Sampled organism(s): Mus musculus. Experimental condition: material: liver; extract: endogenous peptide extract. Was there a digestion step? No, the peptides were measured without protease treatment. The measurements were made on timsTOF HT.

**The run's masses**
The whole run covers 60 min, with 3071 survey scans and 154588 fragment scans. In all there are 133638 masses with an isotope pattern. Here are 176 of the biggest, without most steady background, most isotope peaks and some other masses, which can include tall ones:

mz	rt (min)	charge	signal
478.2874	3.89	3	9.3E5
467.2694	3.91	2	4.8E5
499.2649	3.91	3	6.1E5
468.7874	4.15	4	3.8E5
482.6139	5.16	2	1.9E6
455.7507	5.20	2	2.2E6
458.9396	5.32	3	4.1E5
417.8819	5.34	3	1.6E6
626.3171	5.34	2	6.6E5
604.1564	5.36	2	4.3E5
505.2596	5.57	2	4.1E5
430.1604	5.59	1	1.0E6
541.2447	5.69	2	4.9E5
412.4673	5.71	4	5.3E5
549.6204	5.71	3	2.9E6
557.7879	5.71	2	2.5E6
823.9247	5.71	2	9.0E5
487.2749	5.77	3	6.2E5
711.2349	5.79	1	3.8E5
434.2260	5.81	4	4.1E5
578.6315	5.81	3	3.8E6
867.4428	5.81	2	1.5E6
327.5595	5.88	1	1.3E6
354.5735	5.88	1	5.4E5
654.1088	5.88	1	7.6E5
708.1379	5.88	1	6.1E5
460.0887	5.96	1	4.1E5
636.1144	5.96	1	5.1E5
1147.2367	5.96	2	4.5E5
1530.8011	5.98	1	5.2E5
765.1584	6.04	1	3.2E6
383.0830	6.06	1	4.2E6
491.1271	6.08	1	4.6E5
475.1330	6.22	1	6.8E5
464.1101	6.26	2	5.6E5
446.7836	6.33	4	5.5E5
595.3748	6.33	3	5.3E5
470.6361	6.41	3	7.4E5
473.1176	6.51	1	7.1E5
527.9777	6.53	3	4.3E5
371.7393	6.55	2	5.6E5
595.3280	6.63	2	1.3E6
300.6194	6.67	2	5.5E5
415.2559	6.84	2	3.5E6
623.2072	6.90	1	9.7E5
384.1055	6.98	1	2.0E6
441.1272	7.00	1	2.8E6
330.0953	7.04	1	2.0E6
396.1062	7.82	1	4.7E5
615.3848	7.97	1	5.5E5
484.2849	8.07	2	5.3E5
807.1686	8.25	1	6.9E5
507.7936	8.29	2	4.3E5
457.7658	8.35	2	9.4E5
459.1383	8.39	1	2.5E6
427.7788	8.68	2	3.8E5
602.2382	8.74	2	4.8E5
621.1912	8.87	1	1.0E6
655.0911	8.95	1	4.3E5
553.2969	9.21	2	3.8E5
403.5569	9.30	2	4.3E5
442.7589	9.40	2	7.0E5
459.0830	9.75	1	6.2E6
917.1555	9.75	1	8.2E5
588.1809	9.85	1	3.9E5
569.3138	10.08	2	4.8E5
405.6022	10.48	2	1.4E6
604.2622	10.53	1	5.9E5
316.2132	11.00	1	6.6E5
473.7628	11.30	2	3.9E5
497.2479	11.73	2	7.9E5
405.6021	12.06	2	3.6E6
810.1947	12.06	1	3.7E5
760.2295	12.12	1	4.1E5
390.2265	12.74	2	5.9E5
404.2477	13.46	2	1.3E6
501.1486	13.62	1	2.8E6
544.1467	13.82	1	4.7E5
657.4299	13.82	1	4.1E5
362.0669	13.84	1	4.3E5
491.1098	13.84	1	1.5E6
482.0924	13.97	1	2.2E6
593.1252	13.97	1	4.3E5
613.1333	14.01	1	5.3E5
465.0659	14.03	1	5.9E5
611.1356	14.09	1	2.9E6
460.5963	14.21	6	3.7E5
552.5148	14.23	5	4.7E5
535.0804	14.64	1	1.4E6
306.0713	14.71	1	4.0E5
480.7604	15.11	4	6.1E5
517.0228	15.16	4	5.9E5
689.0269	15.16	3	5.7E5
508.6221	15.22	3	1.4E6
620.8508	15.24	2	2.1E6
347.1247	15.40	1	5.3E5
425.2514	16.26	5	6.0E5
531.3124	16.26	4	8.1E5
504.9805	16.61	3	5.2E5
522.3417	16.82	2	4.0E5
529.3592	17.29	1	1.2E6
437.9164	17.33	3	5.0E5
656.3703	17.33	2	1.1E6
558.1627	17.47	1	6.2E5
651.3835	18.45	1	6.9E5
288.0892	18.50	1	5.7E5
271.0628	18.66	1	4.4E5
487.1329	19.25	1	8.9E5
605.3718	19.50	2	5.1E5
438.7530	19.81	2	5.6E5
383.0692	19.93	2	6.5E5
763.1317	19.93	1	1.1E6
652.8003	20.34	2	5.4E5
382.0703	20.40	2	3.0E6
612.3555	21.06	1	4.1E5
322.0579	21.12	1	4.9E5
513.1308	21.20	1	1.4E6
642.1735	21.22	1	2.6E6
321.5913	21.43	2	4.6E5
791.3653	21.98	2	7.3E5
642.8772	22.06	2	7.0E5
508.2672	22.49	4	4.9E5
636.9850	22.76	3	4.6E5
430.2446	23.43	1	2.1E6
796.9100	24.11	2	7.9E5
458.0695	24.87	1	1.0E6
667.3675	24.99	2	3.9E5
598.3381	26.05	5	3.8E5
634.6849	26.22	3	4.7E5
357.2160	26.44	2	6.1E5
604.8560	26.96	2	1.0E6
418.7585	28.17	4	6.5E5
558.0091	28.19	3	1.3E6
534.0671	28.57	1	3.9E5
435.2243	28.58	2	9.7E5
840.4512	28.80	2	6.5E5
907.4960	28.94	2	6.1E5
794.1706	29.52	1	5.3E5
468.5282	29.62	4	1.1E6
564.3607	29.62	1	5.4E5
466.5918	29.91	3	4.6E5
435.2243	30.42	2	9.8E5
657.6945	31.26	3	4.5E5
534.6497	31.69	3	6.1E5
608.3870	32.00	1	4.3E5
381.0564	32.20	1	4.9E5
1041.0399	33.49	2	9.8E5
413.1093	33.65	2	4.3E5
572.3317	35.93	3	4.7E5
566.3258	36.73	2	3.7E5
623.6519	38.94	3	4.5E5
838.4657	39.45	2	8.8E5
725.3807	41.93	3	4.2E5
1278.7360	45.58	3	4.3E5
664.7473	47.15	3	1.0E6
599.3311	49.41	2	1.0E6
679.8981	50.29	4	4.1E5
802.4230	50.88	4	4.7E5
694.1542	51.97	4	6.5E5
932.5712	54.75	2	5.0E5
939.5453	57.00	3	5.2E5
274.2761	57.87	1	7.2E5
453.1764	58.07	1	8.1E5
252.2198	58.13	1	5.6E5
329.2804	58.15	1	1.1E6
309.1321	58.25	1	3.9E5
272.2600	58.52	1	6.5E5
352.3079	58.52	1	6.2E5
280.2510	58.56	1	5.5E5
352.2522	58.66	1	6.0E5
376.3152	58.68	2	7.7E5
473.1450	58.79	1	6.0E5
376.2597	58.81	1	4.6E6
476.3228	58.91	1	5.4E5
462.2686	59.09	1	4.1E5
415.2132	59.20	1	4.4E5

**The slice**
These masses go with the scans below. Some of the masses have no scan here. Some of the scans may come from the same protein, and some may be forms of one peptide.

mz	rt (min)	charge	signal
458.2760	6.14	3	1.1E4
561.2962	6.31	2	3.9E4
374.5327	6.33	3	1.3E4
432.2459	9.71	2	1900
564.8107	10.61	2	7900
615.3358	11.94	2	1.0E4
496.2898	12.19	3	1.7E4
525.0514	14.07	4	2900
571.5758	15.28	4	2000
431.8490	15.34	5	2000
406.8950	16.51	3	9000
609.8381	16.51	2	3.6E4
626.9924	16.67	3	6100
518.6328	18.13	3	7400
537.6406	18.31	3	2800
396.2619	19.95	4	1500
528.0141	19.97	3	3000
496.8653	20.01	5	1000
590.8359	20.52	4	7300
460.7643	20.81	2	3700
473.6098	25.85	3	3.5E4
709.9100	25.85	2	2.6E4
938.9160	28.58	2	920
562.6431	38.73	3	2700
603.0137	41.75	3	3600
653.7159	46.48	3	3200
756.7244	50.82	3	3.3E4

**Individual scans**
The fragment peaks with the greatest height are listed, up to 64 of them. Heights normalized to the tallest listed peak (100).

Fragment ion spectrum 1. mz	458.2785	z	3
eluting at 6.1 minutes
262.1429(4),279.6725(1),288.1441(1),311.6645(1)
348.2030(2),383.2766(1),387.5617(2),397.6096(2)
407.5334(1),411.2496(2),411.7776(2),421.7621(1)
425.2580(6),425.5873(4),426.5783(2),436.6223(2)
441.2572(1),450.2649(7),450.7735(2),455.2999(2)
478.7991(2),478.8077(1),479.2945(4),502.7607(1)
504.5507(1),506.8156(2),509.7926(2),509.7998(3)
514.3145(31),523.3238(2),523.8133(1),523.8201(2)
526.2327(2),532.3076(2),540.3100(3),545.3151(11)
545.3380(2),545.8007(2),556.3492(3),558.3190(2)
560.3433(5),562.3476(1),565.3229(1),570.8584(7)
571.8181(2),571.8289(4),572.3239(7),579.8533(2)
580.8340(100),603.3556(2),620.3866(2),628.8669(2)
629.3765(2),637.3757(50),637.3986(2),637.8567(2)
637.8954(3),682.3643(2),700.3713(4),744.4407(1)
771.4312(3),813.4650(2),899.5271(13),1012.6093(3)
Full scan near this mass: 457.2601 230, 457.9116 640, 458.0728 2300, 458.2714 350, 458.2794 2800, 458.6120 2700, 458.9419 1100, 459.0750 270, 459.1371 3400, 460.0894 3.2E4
Ranked matches:
- VLAAMRKAAAKKD	high, 99%
Protein: Large ribosomal subunit protein eL36 (Rpl36, P47964)
Ions assigned: y2 262.1429, y9^2 509.7926, y5 532.3076, y10^2 545.3151, b11^2 556.3492, y11-H2O^2 571.8289, y11-NH3^2 572.3239, y11^2 580.8340, y6 603.3556, b12^2 620.3866, y12-NH3^2 628.8669, y12^2 637.3757

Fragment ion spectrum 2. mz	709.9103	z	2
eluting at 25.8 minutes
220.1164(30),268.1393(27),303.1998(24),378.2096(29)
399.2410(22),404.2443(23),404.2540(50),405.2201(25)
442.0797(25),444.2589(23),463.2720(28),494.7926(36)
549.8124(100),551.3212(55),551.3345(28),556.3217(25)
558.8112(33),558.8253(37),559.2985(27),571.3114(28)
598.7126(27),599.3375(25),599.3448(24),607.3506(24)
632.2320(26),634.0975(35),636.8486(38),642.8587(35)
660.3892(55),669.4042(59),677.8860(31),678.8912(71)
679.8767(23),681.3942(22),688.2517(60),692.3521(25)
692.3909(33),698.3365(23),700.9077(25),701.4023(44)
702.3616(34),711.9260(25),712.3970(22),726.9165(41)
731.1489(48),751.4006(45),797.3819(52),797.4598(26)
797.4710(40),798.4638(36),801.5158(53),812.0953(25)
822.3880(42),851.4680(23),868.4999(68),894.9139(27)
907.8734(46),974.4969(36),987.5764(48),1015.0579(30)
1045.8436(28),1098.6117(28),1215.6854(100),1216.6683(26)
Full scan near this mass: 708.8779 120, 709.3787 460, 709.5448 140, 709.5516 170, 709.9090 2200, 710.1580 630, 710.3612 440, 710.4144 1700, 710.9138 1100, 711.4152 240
Ranked matches:
- GRAITGIQAFTVGK	high, 98%
Protein: Glutaryl-CoA dehydrogenase, mitochondrial (Gcdh, Q60759)
Ions assigned: b3-NH3 268.1393, y3 303.1998, b8^2 399.2410, y4 404.2540, b11-H2O^2 549.8124, y5 551.3212, b6 556.3217, b11^2 558.8112, y11-H2O^2 558.8253, b12-H2O^2 599.3375, b13^2 636.8486, b7 669.4042, y13^2 681.3942, p-H2O^2 700.9077, p-NH3^2 701.4023, b8 797.4598, b9-NH3 851.4680, b9 868.4999, b11-H2O 1098.6117, b12 1215.6854

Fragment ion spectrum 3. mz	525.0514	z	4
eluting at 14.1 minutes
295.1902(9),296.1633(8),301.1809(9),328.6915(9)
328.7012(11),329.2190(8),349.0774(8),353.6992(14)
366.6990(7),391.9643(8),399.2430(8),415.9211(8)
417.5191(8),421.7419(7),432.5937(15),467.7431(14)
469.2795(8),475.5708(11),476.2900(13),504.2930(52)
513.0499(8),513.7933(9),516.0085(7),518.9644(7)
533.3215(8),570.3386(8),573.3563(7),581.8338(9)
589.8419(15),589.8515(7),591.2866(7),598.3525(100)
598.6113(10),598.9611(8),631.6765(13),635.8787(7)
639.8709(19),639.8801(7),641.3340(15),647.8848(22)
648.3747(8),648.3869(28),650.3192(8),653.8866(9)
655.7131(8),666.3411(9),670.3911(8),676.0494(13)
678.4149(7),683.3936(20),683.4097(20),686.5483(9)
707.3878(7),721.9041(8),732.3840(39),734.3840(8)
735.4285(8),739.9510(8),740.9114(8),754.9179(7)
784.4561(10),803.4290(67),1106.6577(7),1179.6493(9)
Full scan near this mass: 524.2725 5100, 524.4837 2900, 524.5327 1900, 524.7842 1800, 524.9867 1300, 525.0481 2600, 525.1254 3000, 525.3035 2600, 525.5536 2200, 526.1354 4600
Ranked matches:
- ALRYPMAVGLNKGHKVTKN	fairly high, 90%
Protein: Large ribosomal subunit protein eL36 (Rpl36, P47964)
Ions assigned: y5^2 295.1902, b5^2 301.1809, int(KVT) 329.2190, b6^2 366.6990, y11^3 399.2430, b4 504.2930, y11-NH3^2 589.8419, y11^2 598.3525, y12^2 647.8848, y12^2+i 648.3869, b18^3 655.7131, y18^3 676.0494, y13^2 683.4097, b6 732.3840, b14^2 754.9179, b7 803.4290

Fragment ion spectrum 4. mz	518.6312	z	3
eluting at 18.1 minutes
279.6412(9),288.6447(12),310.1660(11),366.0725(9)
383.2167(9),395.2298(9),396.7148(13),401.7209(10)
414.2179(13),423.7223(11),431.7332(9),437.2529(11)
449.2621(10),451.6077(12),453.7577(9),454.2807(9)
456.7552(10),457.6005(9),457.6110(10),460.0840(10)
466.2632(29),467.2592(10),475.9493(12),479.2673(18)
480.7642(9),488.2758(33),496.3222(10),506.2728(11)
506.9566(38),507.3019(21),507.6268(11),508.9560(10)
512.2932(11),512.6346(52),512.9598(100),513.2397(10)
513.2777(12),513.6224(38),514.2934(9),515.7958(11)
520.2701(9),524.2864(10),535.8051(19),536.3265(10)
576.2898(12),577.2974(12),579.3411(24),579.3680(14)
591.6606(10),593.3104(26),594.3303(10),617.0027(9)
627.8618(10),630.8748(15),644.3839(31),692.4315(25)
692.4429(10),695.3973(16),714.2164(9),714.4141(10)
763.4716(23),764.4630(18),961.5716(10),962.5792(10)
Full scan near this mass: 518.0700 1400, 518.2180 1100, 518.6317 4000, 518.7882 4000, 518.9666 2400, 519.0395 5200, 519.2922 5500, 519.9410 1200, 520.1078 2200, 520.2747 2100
Ranked matches:
- QAKHQPTAIIAKTF	high, 99%
Protein: Transketolase (Tkt, P40142)
Ions assigned: b5-NH3^2 288.6447, y3 395.2298, b8^2 431.7332, y4 466.2632, b9-H2O^2 479.2673, b9^2 488.2758, p-H2O^3 512.6346, p-NH3^3 512.9598, b10-H2O^2 535.8051, b5-NH3 576.2898, y5 579.3411, b5 593.3104, b12^2 644.3839, y6 692.4315, y7 763.4716, y9 961.5716, y9+i 962.5792

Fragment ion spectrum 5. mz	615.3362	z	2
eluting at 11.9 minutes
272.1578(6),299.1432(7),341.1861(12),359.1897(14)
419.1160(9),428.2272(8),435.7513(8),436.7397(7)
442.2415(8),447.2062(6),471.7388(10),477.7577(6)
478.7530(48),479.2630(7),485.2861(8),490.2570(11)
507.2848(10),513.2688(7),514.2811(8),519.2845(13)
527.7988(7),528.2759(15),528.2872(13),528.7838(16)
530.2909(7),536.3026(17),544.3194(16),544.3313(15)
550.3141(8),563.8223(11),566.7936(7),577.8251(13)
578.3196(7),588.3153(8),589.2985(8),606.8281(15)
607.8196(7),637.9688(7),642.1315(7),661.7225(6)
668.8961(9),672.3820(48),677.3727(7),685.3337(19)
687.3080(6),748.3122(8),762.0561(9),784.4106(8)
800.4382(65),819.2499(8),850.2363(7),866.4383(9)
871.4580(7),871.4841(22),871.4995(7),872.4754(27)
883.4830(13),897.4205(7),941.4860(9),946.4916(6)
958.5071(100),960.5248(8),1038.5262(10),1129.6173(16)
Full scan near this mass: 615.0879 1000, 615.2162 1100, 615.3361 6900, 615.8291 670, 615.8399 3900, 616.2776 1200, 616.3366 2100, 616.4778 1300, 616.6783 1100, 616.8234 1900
Ranked matches:
- TGISAQQNRVVG	high, 99%
Protein: Clathrin heavy chain 1 (Cltc, Q68FD5)
Ions assigned: b3 272.1578, b4-H2O 341.1861, b4 359.1897, b9^2 478.7530, b10-H2O^2 519.2845, b10^2 528.2872, b10^2+i 528.7838, y10^2 536.3026, y5 544.3194, b11^2 577.8251, p-NH3^2 606.8281, y6 672.3820, y7 800.4382, y8 871.4841, y9-NH3 941.4860, y9 958.5071, b10-NH3 1038.5262

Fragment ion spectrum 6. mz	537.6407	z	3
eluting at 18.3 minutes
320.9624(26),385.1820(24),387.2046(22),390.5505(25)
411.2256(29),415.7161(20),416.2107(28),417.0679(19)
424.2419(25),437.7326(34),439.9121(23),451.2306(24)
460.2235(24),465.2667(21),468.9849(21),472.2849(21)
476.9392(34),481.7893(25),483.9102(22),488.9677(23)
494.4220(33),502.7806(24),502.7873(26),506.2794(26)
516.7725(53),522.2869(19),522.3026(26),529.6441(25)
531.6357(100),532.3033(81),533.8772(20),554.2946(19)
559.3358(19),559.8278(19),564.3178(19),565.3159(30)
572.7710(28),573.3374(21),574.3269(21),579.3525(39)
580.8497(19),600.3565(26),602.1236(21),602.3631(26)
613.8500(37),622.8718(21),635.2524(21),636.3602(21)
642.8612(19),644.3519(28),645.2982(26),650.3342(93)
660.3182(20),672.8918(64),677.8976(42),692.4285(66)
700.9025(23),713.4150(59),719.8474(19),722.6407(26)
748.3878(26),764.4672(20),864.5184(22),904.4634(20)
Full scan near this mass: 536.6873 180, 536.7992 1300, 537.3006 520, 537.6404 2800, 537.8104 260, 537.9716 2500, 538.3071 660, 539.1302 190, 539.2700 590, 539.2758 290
Compared with scan 4, this peptide measures about 57.03 Da heavier. The peaks in common include that scan's y5 and y6. Moved by the same mass, divided by the ion's charge: scan 4's b5 to 650.3342 (b6 here), b12^2 to 672.8918 (b13^2 here).
Ranked matches:
- GQAKHQPTAIIAKTF	high, 99%
Protein: Transketolase (Tkt, P40142)
Ions assigned: b8-H2O^2 415.7161, b8-NH3^2 416.2107, b9-H2O^2 451.2306, y9-H2O^2 472.2849, p-H2O^3 531.6357, b11-H2O^2 564.3178, y5 579.3525, y11^2 613.8500, b6 650.3342, b13^2 672.8918, y12^2 677.8976, y6 692.4285, y13^2 713.4150, y8 864.5184

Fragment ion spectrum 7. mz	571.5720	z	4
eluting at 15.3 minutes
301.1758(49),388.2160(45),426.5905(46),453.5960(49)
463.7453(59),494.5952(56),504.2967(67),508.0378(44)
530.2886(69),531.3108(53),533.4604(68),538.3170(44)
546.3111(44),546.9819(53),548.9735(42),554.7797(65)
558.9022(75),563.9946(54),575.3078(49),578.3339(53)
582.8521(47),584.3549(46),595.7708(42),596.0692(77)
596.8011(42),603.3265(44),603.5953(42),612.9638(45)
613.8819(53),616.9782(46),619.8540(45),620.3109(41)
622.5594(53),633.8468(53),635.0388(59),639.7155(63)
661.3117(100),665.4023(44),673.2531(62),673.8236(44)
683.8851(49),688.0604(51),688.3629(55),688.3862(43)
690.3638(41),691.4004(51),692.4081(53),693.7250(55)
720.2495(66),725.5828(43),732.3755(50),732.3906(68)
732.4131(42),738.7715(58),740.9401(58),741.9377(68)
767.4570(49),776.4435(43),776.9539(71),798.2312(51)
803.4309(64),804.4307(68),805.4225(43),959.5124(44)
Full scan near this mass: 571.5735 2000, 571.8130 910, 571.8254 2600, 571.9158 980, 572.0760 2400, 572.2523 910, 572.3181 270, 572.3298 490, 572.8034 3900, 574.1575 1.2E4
Against scan 3, this peptide measures about 186.08 Da heavier. Shared peaks include that scan's b4, b5^2, b6 and b7. Moved by the same mass, divided by the ion's charge: scan 3's y11^2 to 691.4004 (y13^2 here), y12^2 to 740.9401 (y14^2 here), y13^2 to 776.4435 (y15^2 here).
Ranked matches:
- ALRYPMAVGLNKGHKVTKNVS	fairly high, 90%
Protein: Large ribosomal subunit protein eL36 (Rpl36, P47964)
Ions assigned: b5^2 301.1758, b4 504.2967, y5-H2O 530.2886, b15^3 546.3111, y13^2 691.4004, b19^3 693.7250, b6 732.3906, y14-NH3^2 732.4131, y14^2 740.9401, y15-H2O^2 767.4570, y15^2 776.4435, b7 803.4309, b9 959.5124

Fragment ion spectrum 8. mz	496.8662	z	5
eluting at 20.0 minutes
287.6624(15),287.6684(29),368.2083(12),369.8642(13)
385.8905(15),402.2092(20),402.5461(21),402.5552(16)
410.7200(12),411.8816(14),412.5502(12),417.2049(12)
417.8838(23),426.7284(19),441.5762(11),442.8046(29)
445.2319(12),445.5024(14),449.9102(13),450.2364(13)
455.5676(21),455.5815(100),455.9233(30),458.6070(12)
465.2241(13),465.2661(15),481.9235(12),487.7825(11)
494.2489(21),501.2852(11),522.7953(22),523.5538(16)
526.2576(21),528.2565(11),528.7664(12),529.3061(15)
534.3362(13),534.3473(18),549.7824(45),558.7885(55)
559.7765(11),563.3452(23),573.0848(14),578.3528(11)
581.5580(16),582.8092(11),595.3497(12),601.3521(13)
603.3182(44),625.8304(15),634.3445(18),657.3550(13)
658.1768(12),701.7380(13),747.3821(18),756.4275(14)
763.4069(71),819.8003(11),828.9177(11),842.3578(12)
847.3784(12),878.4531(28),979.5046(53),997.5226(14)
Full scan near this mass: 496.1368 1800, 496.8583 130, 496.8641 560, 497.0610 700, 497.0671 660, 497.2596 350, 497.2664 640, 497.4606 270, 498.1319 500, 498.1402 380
Ranked matches:
- HTMRYKALDPRNPHNDRFVL	fairly high, 90%
Protein: Transketolase (Tkt, P40142)
Ions assigned: int(PRN) 368.2083, y11^3 455.5815, b4 526.2576, y4 534.3362, b9-H2O^2 549.7824, b9^2 558.7885, y10-NH3^2 625.8304, y10^2 634.3445, y6 763.4069, y8-H2O 979.5046, y8 997.5226

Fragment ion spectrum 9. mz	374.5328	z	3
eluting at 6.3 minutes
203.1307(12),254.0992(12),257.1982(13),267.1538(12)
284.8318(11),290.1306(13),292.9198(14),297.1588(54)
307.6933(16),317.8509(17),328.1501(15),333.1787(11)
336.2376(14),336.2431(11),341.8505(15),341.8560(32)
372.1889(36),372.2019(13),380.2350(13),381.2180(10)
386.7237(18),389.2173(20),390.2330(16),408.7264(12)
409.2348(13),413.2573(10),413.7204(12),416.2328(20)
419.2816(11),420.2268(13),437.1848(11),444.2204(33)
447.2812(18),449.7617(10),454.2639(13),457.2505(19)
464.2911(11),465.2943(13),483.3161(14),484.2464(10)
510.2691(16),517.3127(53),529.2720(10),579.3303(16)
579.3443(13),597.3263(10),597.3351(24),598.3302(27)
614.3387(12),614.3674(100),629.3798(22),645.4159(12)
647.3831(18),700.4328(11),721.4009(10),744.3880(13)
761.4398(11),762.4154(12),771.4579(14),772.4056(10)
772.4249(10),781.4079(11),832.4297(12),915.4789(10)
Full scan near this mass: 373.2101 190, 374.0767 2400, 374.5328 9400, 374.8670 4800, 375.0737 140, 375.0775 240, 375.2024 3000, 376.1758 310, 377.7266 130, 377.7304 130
Ranked matches:
- AM[+15.9949]AAFPKKQN	fairly high, 90%
Protein: Cytochrome c oxidase subunit 7A2, mitochondrial (Cox7a2, P48771)
Ions assigned: b4-CH4SO 297.1588, y3-NH3 372.1889, y6^2 381.2180, y3 389.2173, y4 517.3127, y5-NH3 597.3351, y5 614.3674, y6 761.4398

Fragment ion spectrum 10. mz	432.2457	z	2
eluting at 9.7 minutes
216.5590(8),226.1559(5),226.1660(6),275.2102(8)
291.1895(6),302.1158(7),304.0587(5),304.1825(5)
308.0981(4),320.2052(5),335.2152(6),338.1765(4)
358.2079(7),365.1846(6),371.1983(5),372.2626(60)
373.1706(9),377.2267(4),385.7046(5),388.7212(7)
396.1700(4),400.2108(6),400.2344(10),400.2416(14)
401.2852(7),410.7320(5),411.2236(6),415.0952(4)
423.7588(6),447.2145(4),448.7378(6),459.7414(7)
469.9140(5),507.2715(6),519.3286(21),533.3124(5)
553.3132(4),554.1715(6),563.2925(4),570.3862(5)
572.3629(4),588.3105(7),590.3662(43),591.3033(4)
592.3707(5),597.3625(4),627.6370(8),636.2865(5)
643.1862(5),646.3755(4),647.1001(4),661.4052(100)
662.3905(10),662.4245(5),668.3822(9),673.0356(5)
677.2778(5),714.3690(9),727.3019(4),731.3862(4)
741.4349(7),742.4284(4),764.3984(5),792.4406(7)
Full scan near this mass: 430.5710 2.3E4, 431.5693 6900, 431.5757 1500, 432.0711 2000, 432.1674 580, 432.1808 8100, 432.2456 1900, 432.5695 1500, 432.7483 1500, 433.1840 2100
Ranked matches:
- AMAAFPKK	high, 99%
Protein: Cytochrome c oxidase subunit 7A2, mitochondrial (Cox7a2, P48771)
Ions assigned: int(PK) 226.1559, y2 275.2102, y3 372.2626, y4 519.3286, y5 590.3662, y6 661.4052, y7 792.4406

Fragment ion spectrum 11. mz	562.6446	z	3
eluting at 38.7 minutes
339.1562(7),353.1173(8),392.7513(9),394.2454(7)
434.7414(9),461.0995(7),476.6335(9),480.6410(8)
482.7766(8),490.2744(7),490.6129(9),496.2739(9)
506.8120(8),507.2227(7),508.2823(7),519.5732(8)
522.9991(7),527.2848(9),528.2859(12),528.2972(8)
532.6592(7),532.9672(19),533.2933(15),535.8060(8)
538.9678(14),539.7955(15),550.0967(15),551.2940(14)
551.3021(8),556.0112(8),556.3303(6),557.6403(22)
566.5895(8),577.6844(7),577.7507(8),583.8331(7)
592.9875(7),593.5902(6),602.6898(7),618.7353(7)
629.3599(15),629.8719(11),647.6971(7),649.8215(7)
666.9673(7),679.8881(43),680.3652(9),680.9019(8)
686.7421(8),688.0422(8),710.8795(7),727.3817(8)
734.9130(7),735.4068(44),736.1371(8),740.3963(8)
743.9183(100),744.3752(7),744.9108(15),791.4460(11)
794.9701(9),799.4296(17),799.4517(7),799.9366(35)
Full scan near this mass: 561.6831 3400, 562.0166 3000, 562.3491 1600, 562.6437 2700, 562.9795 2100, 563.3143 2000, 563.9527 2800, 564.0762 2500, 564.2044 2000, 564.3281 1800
Ranked matches:
- AQQTFVDRLVHLMK	fairly high, 90%
Protein: Phosphatidylinositol 3-kinase catalytic subunit type 3 (Pik3c3, Q6PF93)
Ions assigned: y4 528.2972, y13^3 538.9678, y10^2 629.3599, y11^2 679.8881, y12-H2O^2 734.9130, y12-NH3^2 735.4068, y12^2 743.9183, y13-NH3^2 799.4296

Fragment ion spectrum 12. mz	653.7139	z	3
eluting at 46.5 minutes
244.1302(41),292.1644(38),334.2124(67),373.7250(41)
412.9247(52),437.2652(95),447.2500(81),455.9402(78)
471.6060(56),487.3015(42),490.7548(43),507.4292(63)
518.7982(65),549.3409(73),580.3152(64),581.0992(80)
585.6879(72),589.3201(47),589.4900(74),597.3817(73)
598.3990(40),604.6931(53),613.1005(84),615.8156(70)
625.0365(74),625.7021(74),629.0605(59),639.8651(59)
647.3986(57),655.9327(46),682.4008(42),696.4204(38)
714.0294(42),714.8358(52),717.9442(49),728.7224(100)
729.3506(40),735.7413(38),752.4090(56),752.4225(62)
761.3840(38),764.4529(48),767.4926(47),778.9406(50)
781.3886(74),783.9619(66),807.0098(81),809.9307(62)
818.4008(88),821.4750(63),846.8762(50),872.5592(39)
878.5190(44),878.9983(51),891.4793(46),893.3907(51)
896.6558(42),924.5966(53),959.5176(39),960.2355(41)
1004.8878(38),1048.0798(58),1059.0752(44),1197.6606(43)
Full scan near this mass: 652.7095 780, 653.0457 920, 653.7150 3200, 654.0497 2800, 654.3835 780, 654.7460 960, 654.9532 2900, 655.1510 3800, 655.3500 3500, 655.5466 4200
Ranked matches:
- FGIDKDAIVQAVKGLVTKG	low, 60%
- anything else	low, 40%
Protein: Transketolase (Tkt, P40142), if the peptide is right
Ions assigned: y17^3 585.6879, y18^3 604.6931, b7-H2O 729.3506, y16^2 821.4750, y9 872.5592, b17^2 878.5190, b9 959.5176

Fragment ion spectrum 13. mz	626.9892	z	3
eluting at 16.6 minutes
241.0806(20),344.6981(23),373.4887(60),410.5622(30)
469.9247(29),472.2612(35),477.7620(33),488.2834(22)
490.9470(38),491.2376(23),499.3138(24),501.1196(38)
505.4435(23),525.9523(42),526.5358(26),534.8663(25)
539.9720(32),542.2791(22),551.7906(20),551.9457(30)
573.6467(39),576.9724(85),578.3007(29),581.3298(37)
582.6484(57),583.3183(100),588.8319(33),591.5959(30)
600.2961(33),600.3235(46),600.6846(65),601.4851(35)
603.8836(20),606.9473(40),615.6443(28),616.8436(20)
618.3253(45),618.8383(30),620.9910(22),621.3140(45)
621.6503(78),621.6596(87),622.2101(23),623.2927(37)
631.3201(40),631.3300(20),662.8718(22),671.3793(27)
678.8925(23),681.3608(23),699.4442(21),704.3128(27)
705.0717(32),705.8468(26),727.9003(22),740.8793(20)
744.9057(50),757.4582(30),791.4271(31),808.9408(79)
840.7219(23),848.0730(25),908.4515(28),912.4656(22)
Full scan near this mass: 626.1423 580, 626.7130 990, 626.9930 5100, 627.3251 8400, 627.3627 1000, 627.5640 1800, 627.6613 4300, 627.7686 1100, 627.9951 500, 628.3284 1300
Ranked matches:
- FENKVPEKQKLFQED	fairly high, 90%
Protein: Cytochrome c oxidase subunit 7A2, mitochondrial (Cox7a2, P48771)
Ions assigned: b8-H2O^2 477.7620, b9-NH3^2 542.2791, b5-H2O 600.3235, b5 618.3253, p-H2O^3 620.9910, p-NH3^3 621.3140, p-NH3^3+i 621.6503, y10^2 631.3201, b11-NH3^2 662.8718, b11^2 671.3793, b12^2 744.9057, b13^2 808.9408

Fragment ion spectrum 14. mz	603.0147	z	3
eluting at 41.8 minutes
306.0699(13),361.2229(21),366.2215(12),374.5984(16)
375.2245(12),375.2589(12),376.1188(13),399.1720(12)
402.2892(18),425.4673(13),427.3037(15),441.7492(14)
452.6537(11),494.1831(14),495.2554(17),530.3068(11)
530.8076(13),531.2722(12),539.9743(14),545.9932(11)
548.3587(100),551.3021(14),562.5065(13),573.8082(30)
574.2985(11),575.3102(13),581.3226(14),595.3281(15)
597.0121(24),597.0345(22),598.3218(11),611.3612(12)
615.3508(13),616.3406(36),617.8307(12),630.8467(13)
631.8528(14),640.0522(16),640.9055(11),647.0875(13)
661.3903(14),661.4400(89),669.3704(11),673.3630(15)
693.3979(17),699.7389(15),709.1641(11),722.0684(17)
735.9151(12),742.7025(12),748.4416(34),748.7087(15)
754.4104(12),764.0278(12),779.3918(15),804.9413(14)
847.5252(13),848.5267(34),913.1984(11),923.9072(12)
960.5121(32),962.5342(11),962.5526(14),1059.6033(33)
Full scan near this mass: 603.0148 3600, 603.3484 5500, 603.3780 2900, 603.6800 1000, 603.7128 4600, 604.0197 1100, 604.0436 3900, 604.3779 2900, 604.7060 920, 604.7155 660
Ranked matches:
- AKKVGYTPDWIFLLR	fairly high, 90%
Protein: Clathrin heavy chain 1 (Cltc, Q68FD5)
Ions assigned: int(PDW) 399.1720, b4 427.3037, y8^2 530.3068, y8^2+i 530.8076, y4 548.3587, b10^2 573.8082, p-H2O^3 597.0121, y5 661.4400, b7 748.4416, y6 847.5252, b9 960.5121, y7 962.5526, y8 1059.6033

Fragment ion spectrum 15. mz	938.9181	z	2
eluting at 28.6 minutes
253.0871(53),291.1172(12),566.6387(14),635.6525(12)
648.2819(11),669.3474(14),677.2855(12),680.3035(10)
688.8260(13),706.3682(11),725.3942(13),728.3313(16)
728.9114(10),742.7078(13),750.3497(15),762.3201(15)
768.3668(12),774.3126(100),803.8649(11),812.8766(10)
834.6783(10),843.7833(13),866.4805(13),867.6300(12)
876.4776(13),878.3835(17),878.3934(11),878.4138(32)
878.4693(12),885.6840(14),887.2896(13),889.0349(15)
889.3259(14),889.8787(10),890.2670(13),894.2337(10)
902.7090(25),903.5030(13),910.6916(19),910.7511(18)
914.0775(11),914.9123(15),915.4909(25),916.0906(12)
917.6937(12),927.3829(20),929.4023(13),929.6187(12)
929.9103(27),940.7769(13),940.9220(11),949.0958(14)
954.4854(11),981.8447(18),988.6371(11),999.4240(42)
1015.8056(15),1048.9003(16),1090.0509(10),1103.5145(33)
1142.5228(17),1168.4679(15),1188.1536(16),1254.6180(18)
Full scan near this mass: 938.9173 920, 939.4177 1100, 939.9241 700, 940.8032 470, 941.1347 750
Ranked matches:
- YTAPPYGQPQPGFGYSM[+15.9949]	fairly high, 90%
Protein: Clathrin heavy chain 1 (Cltc, Q68FD5)
Ions assigned: y2 253.0871, b7 750.3497, y7 774.3126, b8 878.4138, p-H2O^2 929.9103, y9 999.4240, b10 1103.5145

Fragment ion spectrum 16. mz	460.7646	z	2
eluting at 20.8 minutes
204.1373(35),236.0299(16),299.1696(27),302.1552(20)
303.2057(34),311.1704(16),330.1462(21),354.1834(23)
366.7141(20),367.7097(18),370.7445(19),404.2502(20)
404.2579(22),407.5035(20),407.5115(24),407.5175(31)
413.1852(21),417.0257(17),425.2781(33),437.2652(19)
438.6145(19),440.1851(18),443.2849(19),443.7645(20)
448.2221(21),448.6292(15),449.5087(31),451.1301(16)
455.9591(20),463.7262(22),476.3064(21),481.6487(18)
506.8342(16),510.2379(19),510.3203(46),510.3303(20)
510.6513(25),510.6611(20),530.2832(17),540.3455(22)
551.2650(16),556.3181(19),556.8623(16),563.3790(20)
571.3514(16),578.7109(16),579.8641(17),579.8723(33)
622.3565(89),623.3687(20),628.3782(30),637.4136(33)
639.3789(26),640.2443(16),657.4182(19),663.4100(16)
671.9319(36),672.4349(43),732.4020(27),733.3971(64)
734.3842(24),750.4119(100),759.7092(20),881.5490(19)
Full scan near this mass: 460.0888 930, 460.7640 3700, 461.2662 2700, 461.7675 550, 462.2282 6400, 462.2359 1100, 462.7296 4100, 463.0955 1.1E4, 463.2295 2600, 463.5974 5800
Compared with scan 2, the neutral mass is about 498.29 Da lighter. The peaks in common include scan 2's y3 and y4. Shifted by that mass: that scan's b8 to 299.1696 (b3 here).
Ranked matches:
- GIQAFTVGK	high, 99%
Protein: Glutaryl-CoA dehydrogenase, mitochondrial (Gcdh, Q60759)
Ions assigned: y2 204.1373, b3 299.1696, y3 303.2057, y4 404.2502, int(QAFT) 448.2221, y6 622.3565, y7-H2O 732.4020, y7-NH3 733.3971, y7 750.4119

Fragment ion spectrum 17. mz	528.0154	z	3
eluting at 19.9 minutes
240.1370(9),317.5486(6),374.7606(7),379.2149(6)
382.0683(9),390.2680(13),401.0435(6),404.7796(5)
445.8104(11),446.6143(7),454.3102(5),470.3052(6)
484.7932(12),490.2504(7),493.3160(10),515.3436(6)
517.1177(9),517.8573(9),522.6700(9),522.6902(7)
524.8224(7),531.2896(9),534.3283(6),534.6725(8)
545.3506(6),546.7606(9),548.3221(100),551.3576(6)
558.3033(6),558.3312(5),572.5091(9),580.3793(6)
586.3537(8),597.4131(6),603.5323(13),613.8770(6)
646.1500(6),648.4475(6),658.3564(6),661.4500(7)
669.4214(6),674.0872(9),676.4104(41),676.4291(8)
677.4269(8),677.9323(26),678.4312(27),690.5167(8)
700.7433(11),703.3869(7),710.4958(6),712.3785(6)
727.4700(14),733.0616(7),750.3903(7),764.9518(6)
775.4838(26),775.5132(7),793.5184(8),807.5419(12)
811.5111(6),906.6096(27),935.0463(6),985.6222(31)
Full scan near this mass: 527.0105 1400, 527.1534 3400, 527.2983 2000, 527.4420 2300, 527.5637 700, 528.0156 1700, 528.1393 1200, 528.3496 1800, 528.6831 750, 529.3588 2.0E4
Ranked matches:
- KVKQLPLVKPYLR	high, 99%
Protein: Clathrin heavy chain 1 (Cltc, Q68FD5)
Ions assigned: y8-NH3^2 484.7932, y8^2 493.3160, b9^2 517.8573, y4-NH3 531.2896, y4 548.3221, b5-NH3 580.3793, b5 597.4131, y10^2 613.8770, y11-NH3^2 669.4214, y5 676.4104, b6-NH3 677.4269, y11^2 677.9323, y11^2+i 678.4312, y12^2 727.4700, y6 775.4838, b7 807.5419, b8 906.6096, y8 985.6222

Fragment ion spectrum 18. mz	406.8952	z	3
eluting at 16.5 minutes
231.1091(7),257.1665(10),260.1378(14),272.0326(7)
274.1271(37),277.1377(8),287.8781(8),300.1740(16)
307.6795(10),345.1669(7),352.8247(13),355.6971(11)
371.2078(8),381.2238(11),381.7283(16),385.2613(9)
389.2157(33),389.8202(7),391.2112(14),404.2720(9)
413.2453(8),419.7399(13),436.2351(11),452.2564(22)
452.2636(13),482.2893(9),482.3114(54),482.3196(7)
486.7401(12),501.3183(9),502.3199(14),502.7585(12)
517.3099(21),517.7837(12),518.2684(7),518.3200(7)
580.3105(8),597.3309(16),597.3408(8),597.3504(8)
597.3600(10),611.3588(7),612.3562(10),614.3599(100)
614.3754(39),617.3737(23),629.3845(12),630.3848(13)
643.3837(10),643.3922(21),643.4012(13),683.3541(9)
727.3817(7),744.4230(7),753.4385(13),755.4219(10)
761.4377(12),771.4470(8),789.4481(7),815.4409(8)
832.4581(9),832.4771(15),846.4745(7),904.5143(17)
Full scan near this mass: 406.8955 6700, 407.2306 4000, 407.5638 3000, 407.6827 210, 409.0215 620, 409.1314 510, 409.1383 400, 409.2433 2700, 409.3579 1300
Relative to scan 9, this peptide measures about 97.09 Da heavier. Recurring here: scan 9's y3, y4, y5, y6 and y6^2.
Ranked matches:
- LAMAAFPKKQN	high, 99%
Protein: Cytochrome c oxidase subunit 7A2, mitochondrial (Cox7a2, P48771)
Ions assigned: y5^2 307.6795, y6^2 381.2238, y3 389.2157, y8^2 452.2564, int(PKKQ) 482.3114, int(FPKK) 501.3183, y4 517.3099, y9^2 517.7837, y5-NH3 597.3309, y5 614.3599, y6 761.4377, y7-NH3 815.4409, y7 832.4581

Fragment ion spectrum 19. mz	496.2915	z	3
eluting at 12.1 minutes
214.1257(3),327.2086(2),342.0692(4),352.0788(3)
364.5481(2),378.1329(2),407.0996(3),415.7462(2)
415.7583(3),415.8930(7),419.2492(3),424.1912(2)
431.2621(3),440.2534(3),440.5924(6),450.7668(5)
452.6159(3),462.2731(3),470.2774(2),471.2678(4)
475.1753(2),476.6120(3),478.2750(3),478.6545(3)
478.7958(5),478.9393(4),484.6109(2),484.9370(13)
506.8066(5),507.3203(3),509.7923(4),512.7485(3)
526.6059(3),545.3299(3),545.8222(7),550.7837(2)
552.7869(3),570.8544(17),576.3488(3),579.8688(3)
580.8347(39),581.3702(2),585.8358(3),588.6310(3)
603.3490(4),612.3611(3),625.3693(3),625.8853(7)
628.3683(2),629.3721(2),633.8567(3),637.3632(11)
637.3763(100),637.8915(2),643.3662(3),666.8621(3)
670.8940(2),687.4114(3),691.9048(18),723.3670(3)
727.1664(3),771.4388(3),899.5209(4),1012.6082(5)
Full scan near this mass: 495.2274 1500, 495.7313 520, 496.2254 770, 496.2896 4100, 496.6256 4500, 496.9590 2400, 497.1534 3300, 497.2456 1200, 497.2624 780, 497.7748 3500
Compared with scan 1, this peptide measures about 114.04 Da heavier. Shared peaks include that scan's y6, y9^2, y11^2 and y12^2.
Ranked matches:
- NVLAAMRKAAAKKD	fairly high, 90%
Protein: Large ribosomal subunit protein eL36 (Rpl36, P47964)
Ions assigned: b3 327.2086, b9^2 478.2750, y9^2 509.7923, y11^2 580.8347, y6 603.3490, y12-H2O^2 628.3683, y12^2 637.3763

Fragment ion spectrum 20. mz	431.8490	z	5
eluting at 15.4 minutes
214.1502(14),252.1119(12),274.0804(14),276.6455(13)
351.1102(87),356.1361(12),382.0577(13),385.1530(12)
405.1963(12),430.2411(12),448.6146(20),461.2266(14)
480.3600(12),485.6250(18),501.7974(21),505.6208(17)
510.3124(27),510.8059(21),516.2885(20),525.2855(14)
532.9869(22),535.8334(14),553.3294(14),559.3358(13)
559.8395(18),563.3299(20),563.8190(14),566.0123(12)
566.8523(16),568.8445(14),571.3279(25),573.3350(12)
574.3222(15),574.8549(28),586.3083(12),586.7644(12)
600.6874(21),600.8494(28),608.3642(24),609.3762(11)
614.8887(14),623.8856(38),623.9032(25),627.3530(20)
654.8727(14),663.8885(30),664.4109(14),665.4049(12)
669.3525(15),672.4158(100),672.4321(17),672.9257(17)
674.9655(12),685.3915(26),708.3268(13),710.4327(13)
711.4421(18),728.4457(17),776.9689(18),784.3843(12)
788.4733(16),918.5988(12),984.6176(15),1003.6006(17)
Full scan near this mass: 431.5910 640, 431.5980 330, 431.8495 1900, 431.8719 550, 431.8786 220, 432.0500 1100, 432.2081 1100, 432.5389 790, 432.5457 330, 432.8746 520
Ranked matches: none found

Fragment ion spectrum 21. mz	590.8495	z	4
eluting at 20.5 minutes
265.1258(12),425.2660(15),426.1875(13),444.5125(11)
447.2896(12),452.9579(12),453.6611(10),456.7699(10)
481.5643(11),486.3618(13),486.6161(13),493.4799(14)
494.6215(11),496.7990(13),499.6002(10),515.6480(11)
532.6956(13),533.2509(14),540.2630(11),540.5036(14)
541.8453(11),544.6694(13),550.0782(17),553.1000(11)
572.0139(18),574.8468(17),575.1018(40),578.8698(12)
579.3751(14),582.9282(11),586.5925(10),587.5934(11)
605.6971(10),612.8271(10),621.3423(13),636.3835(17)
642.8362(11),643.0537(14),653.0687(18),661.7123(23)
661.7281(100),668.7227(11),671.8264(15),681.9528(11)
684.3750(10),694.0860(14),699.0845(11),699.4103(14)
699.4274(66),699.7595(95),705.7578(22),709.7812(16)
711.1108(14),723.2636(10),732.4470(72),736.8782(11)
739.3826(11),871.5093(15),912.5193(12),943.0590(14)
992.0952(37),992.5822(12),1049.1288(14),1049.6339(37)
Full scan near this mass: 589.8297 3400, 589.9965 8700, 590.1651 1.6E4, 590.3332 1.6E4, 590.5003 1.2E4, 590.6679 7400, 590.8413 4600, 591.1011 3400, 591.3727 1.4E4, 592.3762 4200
Ranked matches: unassigned

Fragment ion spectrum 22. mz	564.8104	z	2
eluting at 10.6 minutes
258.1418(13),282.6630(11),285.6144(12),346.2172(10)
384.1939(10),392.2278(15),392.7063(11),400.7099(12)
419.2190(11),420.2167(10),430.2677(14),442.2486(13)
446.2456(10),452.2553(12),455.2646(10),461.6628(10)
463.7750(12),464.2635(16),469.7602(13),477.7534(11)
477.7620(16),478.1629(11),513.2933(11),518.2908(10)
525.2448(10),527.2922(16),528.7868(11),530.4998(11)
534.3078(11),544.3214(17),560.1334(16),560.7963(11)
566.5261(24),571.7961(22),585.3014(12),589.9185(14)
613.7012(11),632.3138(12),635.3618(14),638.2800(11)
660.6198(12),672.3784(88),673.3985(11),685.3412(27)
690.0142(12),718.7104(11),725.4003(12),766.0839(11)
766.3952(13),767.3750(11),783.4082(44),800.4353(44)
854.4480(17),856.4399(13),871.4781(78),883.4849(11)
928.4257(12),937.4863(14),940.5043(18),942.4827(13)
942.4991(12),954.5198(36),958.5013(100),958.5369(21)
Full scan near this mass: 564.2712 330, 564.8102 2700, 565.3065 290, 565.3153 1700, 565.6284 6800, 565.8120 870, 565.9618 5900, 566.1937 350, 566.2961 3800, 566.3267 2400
Compared with scan 5, the neutral mass is about 101.05 Da lighter. Recurring here: scan 5's y5, y6, y7, y8 and y9. Moved by the same mass, divided by the ion's charge: scan 5's b4 to 258.1418 (b3 here), b10^2 to 477.7620 (b9^2 here), b11^2 to 527.2922 (b10^2 here).
Ranked matches:
- GISAQQNRVVG	high, 99%
Protein: Clathrin heavy chain 1 (Cltc, Q68FD5)
Ions assigned: b3 258.1418, b8-H2O^2 419.2190, b9^2 477.7620, b10-H2O^2 518.2908, b10^2 527.2922, y5 544.3214, b6 585.3014, y6 672.3784, y7-NH3 783.4082, y7 800.4353, y8-NH3 854.4480, y8 871.4781, b9-NH3 937.4863, y9-H2O 940.5043, b9 954.5198, y9 958.5013

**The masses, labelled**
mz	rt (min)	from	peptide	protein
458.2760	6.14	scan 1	VLAAMRKAAAKKD	Rpl36
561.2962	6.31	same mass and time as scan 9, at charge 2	AM[+15.9949]AAFPKKQN	Cox7a2
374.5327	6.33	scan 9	AM[+15.9949]AAFPKKQN	Cox7a2
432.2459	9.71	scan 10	AMAAFPKK	Cox7a2
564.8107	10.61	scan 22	GISAQQNRVVG	Cltc
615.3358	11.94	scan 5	TGISAQQNRVVG	Cltc
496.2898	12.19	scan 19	NVLAAMRKAAAKKD	Rpl36
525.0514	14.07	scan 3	ALRYPMAVGLNKGHKVTKN	Rpl36
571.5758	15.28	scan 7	ALRYPMAVGLNKGHKVTKNVS	Rpl36
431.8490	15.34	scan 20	unknown	-
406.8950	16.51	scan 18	LAMAAFPKKQN	Cox7a2
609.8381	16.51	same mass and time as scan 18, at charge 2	LAMAAFPKKQN	Cox7a2
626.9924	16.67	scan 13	FENKVPEKQKLFQED	Cox7a2
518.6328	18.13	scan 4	QAKHQPTAIIAKTF	Tkt
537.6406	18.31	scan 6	GQAKHQPTAIIAKTF	Tkt
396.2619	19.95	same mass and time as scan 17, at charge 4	KVKQLPLVKPYLR	Cltc
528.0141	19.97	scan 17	KVKQLPLVKPYLR	Cltc
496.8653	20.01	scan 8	HTMRYKALDPRNPHNDRFVL	Tkt
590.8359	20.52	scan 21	unknown	-
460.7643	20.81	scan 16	GIQAFTVGK	Gcdh
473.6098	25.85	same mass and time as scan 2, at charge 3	GRAITGIQAFTVGK	Gcdh
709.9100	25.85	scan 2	GRAITGIQAFTVGK	Gcdh
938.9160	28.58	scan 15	YTAPPYGQPQPGFGYSM[+15.9949]	Cltc
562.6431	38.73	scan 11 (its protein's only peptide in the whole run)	AQQTFVDRLVHLMK	Pik3c3 (rests on one peptide)
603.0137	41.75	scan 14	AKKVGYTPDWIFLLR	Cltc
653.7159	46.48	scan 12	FGIDKDAIVQAVKGLVTKG (uncertain)	Tkt, if the peptide is right
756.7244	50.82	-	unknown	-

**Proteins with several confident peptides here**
- Scans 1, 3, 7 and 19: 4 peptides of Large ribosomal subunit protein eL36 (Rpl36, P47964). These scans cover residues 2-22 and 92-105 of its 105 residues.
- Scans 2 and 16: 2 peptides of Glutaryl-CoA dehydrogenase, mitochondrial (Gcdh, Q60759). These scans cover residues 425-438 of its 438 residues.
- Scans 4, 6 and 8: 3 peptides of Transketolase (Tkt, P40142). These scans cover residues 54-73 and 229-243 of its 623 residues. Scan 12 may belong here too.
- Scans 5, 14, 15, 17 and 22: 5 peptides of Clathrin heavy chain 1 (Cltc, Q68FD5). These scans cover residues 168-179, 505-519, 1441-1453 and 1659-1675 of its 1675 residues.
- Scans 9, 10, 13 and 18: 4 peptides of Cytochrome c oxidase subunit 7A2, mitochondrial (Cox7a2, P48771). These scans cover residues 24-38 and 73-83 of its 83 residues.